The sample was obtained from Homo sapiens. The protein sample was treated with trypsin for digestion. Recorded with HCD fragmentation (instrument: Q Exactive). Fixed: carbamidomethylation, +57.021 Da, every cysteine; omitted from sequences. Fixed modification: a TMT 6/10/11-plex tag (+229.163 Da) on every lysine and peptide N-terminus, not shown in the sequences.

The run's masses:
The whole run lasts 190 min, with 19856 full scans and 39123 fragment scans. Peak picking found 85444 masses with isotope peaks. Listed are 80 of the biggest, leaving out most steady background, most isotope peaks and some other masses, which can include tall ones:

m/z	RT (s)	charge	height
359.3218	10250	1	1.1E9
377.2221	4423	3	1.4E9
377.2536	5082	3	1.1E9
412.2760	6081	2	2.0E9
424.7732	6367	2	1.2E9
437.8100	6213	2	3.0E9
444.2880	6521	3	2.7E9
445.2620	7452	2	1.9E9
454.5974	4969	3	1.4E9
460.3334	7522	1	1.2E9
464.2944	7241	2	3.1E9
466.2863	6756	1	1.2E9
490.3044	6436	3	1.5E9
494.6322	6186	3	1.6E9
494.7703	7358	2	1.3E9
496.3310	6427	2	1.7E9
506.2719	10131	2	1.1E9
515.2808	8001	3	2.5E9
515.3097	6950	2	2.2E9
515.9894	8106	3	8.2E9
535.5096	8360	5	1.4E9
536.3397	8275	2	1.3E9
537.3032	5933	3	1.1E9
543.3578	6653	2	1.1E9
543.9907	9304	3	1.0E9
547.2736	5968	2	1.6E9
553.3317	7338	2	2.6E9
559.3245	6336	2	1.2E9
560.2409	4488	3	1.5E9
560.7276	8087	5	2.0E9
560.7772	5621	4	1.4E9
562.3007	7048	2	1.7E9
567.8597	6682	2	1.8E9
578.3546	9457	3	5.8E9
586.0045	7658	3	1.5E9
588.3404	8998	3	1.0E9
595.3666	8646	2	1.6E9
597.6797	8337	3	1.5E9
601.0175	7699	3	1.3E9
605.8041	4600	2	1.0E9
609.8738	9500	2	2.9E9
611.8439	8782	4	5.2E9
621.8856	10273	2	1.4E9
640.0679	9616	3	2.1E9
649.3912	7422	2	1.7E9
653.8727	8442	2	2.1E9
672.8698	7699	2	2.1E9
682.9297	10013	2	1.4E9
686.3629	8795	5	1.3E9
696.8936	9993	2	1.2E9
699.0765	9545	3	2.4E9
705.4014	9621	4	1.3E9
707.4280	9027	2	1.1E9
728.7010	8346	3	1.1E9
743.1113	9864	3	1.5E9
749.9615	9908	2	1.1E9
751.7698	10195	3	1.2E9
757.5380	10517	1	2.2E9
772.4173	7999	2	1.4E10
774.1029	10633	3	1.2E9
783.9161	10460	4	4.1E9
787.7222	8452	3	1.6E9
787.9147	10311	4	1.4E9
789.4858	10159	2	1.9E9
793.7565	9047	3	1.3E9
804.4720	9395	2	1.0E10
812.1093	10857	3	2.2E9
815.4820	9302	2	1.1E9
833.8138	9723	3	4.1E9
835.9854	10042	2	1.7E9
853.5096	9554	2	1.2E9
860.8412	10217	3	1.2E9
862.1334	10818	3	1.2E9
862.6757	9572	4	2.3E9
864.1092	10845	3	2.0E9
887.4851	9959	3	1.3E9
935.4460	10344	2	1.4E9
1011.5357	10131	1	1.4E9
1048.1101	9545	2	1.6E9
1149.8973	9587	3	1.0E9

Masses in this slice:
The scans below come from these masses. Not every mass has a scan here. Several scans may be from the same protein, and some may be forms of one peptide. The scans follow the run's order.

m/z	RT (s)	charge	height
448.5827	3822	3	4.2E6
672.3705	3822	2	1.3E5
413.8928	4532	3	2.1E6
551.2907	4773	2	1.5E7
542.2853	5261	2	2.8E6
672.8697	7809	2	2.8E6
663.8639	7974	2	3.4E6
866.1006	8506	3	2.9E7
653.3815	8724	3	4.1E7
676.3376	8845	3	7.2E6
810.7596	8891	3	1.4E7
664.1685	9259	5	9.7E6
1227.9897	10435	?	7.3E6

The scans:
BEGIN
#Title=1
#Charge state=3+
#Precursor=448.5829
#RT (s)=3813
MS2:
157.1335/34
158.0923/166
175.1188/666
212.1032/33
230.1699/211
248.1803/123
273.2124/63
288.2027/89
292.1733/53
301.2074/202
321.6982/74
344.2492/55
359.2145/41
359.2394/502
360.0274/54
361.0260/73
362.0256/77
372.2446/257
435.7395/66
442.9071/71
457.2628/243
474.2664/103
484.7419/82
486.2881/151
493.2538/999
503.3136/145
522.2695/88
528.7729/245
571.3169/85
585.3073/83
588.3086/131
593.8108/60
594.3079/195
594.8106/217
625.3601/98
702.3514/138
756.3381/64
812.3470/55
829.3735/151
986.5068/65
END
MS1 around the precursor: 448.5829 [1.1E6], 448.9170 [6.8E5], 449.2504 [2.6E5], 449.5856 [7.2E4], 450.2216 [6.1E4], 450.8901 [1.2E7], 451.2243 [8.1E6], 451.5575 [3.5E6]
Annotation:
  175.12 y1 +R
  288.20 y2 +L
  359.24 y3 +A
  474.27 y4 +D
  588.31 y5 +N
  702.35 y6 +N
  522.27 y9^2+ +ANR
  301.21 b1 +A
  372.24 b2 +A
  486.29 b3 +N
  321.70 b4^2+ +R
  435.74 b6^2+ +NN
  493.25 b7^2+ +D
  528.77 b8^2+ +A
  158.09 y1-17
  625.36 b4-17
  484.74 b7-17^2+
  273.21 a1
  344.25 a2
  442.91 precursor-17^3+
  230.17 intact tag
Putative IDs: {"AANRNNDALR": "near certain"}

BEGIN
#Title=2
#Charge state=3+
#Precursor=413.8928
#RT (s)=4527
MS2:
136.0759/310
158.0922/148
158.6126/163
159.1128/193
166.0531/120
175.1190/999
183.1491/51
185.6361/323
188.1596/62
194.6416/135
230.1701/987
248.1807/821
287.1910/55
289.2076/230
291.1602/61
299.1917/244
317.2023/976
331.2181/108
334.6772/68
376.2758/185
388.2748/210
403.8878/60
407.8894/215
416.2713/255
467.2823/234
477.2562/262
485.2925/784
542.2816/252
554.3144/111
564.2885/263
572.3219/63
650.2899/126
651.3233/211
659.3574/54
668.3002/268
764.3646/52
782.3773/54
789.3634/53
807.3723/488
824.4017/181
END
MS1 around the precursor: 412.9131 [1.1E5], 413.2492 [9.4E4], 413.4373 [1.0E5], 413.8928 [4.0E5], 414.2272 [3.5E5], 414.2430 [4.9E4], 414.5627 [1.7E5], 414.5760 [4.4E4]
Annotation:
  175.12 y1 +R
  331.22 y2 +R
  291.16 y4^2+ +SY
  334.68 y5^2+ +S
  824.40 y7 +S[Dehydrated]S
  317.20 b1 +S
  416.27 b2 +V
  485.29 b3 +S[Dehydrated]
  572.32 b4 +S
  659.36 b5 +S
  158.09 y1-17
  477.26 y3-17
  564.29 y4-17
  651.32 y5-17
  807.37 y7-17
  467.28 b3-18
  554.31 b4-18
  289.21 a1
  388.27 a2
  407.89 precursor-18^3+
  136.08 Y immonium
  230.17 intact tag
Putative IDs: {"SVS[Dehydrated]SSSYRR": "very likely", "SVSS[Dehydrated]SSYRR": "long shot"}

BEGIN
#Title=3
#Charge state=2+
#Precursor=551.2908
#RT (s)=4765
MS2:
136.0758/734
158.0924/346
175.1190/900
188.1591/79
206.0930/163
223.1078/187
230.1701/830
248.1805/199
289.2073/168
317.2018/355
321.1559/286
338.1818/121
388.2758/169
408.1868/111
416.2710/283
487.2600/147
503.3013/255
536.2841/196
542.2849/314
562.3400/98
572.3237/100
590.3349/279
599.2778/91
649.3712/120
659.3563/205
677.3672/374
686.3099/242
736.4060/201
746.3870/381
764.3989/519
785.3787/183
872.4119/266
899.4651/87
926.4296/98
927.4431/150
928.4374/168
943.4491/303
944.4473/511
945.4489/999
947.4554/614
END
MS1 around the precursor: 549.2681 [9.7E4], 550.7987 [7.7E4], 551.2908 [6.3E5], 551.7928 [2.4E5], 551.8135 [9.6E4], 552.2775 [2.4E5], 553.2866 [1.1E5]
Against scan 2, this peptide measures about 138.09 Da lighter. Recurring here: scan 2's b1, b2 and y1. Moved by the same mass: scan 2's y7 to 686.31 (y6 here).
Annotation:
  175.12 y1 +R
  338.18 y2 +Y
  599.28 y5 +SSS
  686.31 y6 +S
  785.38 y7 +V
  317.20 b1 +S
  416.27 b2 +V
  503.30 b3 +S
  590.33 b4 +S
  677.37 b5 +S
  764.40 b6 +S
  158.09 y1-17
  321.16 y2-17
  408.19 y3-17
  572.32 b4-18
  659.36 b5-18
  746.39 b6-18
  289.21 a1
  388.28 a2
  562.34 a4
  649.37 a5
  736.41 a6
  542.28 precursor-18^2+
  136.08 Y immonium
  230.17 intact tag
Putative IDs: {"SVSSSSYR": "near certain"}

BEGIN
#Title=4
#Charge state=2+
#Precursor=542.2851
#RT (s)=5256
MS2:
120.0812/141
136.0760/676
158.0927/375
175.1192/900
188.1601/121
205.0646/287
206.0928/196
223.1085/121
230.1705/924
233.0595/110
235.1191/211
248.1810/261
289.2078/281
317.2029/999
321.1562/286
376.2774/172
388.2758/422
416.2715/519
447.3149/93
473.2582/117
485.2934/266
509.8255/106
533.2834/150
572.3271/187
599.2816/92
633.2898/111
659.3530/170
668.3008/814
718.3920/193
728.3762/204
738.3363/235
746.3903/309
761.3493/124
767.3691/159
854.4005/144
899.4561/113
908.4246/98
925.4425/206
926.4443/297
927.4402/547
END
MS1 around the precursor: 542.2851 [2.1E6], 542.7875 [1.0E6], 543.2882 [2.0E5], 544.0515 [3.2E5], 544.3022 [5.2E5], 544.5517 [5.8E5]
Relative to scan 3, the neutral mass is about 18.01 Da lighter. Shared peaks include scan 3's b1, b2, y1 and y5. Shifted by that mass: that scan's b3 to 485.29, b4 to 572.33, b5 to 659.35, b6 to 746.39, y6 to 668.30.
Annotation:
  175.12 y1 +R
  599.28 y5
  668.30 y6 +S[Dehydrated]
  767.37 y7 +V
  317.20 b1 +S
  416.27 b2 +V
  485.29 b3 +S[Dehydrated]
  572.33 b4 +S
  659.35 b5 +S
  746.39 b6 +S
  158.09 y1-17
  321.16 y2-17
  728.38 b6-18
  289.21 a1
  388.28 a2
  718.39 a6
  533.28 precursor-18^2+
  136.08 Y immonium
  230.17 intact tag
Putative IDs: {"SVS[Dehydrated]SSSYR": "very likely"}

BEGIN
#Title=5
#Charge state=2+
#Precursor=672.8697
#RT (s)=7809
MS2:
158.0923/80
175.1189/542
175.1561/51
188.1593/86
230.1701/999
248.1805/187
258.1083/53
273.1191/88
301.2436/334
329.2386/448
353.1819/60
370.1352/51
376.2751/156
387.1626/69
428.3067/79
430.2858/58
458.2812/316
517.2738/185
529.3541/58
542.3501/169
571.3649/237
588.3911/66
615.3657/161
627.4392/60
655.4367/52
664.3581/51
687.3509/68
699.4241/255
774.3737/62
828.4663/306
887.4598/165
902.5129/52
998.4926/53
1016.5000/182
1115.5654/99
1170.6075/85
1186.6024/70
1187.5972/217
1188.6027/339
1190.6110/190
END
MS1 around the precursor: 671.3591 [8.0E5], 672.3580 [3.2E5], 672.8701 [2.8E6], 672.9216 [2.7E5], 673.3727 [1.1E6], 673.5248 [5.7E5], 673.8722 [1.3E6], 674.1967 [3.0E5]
Annotation:
  175.12 y1 +R
  517.27 y4 +LND
  774.37 y6 +QE
  887.46 y7 +L
  1016.50 y8 +E
  329.24 b1 +V
  458.28 b2 +E
  571.36 b3 +L
  699.42 b4 +Q
  828.47 b5 +E
  158.09 y1-17
  273.12 y2-17
  387.16 y3-17
  998.49 y8-18
  301.24 a1
  430.29 a2
  664.36 precursor-17^2+
  258.11 internal QE
  230.17 intact tag
Putative IDs: {"VELQELNDR": "near certain"}

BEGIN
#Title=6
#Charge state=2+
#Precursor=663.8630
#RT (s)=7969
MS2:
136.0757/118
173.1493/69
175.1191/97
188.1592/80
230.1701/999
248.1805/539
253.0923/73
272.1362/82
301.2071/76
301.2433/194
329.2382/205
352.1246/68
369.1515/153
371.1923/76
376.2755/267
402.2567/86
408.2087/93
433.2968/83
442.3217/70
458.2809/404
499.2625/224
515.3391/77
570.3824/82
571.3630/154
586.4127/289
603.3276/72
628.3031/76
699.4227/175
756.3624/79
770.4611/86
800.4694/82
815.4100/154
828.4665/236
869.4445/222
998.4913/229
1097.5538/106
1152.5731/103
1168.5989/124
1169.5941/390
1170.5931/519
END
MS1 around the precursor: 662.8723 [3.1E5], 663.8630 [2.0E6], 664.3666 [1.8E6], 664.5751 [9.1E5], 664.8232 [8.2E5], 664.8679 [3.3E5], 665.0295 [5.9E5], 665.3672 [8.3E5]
Relative to scan 5, the neutral mass is about 18.01 Da lighter. Shared peaks include that scan's b1, b2, b3, b4, b5 and y1. Moved by the same mass: scan 5's y4 to 499.26, y6 to 756.36, y7 to 869.44, y8 to 998.49.
Annotation:
  175.12 y1 +R
  272.14 y2 +D[Dehydrated]
  499.26 y4 +LN
  628.30 y5 +E
  756.36 y6 +Q
  869.44 y7 +L
  998.49 y8 +E
  329.24 b1 +V
  458.28 b2 +E
  571.36 b3 +L
  699.42 b4 +Q
  828.47 b5 +E
  369.15 y3-17
  301.24 a1
  800.47 a5
  371.19 internal ELQ
  230.17 intact tag
Putative IDs: {"VELQELND[Dehydrated]R": "very likely"}

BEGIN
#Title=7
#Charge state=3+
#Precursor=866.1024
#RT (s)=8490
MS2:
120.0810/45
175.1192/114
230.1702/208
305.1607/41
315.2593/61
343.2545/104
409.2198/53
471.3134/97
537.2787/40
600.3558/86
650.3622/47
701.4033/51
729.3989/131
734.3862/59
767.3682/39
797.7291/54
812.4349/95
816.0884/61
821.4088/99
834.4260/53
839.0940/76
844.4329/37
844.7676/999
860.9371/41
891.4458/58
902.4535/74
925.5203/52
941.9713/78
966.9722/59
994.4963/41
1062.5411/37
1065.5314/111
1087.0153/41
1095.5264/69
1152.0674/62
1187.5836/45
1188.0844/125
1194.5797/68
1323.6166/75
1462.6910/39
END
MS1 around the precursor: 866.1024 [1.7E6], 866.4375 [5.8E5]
Annotation:
  175.12 y1 +R
  409.22 y3 +SF
  537.28 y4 +Q
  650.36 y5 +L
  994.50 y8 +ENT
  1065.53 y9 +A
  1194.58 y10 +E
  1323.62 y11 +E
  860.94 y14^2+ +LQR
  343.25 b1 +L
  471.31 b2 +Q
  600.36 b3 +E
  729.40 b4 +E
  305.16 y2-17
  734.39 y6-17
  1462.69 y12-17
  812.43 b5-64
  925.52 b6-64
  315.26 a1
  701.40 a4
  844.77 precursor-64^3+
  120.08 F immonium
  230.17 intact tag
Putative IDs: {"LQEEM[Oxidation]LQREEAENTLQSFR": "near certain"}

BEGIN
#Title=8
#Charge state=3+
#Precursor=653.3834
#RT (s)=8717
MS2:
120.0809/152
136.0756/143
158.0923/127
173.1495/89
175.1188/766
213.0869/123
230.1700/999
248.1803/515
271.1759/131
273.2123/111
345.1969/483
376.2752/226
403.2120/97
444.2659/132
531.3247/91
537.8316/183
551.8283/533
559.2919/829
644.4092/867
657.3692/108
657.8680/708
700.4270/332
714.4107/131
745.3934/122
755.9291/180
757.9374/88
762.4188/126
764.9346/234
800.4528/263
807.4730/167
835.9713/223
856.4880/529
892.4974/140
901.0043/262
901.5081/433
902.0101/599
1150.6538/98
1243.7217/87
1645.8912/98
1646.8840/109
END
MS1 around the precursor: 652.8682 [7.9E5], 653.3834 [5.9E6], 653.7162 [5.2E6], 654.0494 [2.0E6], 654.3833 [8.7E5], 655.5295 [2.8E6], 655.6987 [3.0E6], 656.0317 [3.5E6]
Annotation:
  175.12 y1 +R
  531.32 y5
  644.41 y6 +L
  856.49 y8 +PD
  700.43 y11^2+ +VSK
  757.94 y12^2+ +D
  807.47 y13^2+ +V
  345.20 b1 +D
  444.27 b2 +V
  559.29 b3 +D
  745.39 b5 +VS
  551.83 b6^2+ +K
  657.87 b8^2+ +PD
  714.41 b9^2+ +L
  764.93 b10^2+ +T
  800.45 b11^2+ +A
  835.97 b12^2+ +A
  158.09 y1-17
  271.18 y2-17
  755.93 b10-18^2+
  213.09 internal PD
  230.17 intact tag
Putative IDs: {"DVDVSKPDLTAALR": "near certain"}

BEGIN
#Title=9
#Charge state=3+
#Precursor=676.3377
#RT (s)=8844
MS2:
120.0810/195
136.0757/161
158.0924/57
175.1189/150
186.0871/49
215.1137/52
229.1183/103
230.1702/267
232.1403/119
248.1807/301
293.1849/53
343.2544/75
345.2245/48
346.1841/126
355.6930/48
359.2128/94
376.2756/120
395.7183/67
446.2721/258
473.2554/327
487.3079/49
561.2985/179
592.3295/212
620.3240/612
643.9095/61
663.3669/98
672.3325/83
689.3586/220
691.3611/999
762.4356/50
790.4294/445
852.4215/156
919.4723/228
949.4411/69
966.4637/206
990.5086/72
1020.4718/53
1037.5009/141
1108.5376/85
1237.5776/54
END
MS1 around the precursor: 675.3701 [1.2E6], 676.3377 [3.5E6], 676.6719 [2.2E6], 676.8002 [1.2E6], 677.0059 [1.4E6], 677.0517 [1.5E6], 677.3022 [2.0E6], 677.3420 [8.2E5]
Annotation:
  175.12 y1 +R
  232.14 y2 +G
  345.22 y3 +I
  446.27 y4 +T
  561.30 y5 +D
  689.36 y6 +Q
  852.42 y7 +Y
  966.46 y8 +N
  1037.50 y9 +A
  1108.54 y10 +A
  1237.58 y11 +E
  359.21 b1 +E
  473.26 b2 +N
  620.32 b3 +F
  691.36 b4 +A
  790.43 b5 +V
  919.47 b6 +E
  990.51 b7 +A
  158.09 y1-17
  215.11 y2-17
  672.33 y6-17
  949.44 y8-17
  1020.47 y9-17
  592.33 a3
  663.37 a4
  762.44 a5
  186.09 internal AN
  229.12 internal VE
  120.08 F immonium
  136.08 Y immonium
  230.17 intact tag
Putative IDs: {"ENFAVEAANYQDTIGR": "near certain"}

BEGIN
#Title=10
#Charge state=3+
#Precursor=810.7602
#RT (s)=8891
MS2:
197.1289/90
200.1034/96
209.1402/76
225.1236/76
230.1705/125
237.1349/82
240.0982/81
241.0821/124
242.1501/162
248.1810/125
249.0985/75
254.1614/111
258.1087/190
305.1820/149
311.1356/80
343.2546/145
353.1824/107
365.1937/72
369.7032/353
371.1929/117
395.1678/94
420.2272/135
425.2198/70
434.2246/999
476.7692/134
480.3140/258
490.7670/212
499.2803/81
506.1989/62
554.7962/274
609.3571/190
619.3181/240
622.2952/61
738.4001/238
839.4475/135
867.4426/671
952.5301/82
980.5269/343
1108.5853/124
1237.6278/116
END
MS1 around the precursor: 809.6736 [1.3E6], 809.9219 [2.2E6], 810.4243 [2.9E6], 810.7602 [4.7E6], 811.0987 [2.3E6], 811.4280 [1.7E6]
Annotation:
  343.25 b1 +L
  480.31 b2 +H
  609.36 b3 +E
  305.18 b3^2+
  738.40 b4 +E
  369.70 b4^2+
  867.44 b5 +E
  434.22 b5^2+
  980.53 b6 +I
  490.77 b6^2+
  1108.59 b7 +Q
  554.80 b7^2+
  1237.63 b8 +E
  619.32 b8^2+
  237.13 y2-18
  365.19 y3-18
  622.30 y5-18
  425.22 b5-18^2+
  839.45 a5
  952.53 a6
  200.10 internal QA
  240.10 internal QE-18
  242.15 internal IQ
  258.11 internal QE
  353.18 internal EIQ-18
  371.19 internal EIQ
  395.17 internal EQH
  230.17 intact tag
Putative IDs: {"LHEEEIQELQAQIQEQHV": "very likely"}

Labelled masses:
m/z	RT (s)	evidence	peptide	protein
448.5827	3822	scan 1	AANRNNDALR	VIM
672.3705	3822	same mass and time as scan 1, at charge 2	AANRNNDALR	VIM
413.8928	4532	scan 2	SVS[Dehydrated]SSSYRR (site uncertain)	VIM
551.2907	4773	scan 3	SVSSSSYR	VIM
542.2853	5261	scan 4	SVS[Dehydrated]SSSYR	VIM
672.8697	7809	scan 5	VELQELNDR	VIM (or a close relative)
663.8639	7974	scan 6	VELQELND[Dehydrated]R	VIM (or a close relative)
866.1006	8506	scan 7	LQEEM[Oxidation]LQREEAENTLQSFR	VIM
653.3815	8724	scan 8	DVDVSKPDLTAALR	VIM
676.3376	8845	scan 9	ENFAVEAANYQDTIGR	VIM
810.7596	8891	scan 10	LHEEEIQELQAQIQEQHV	VIM
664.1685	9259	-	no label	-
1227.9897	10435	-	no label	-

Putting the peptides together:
- Scans 1, 2, 3, 4, 5, 6, 7, 8, 9 and 10: 8 peptides of Vimentin (VIM, P08670). These scans cover residues 5-13, 105-113, 189-207, 237-254, 257-270, 301-310 and 349-364 of its 466 residues. 1 of the peptides could also come from a close relative.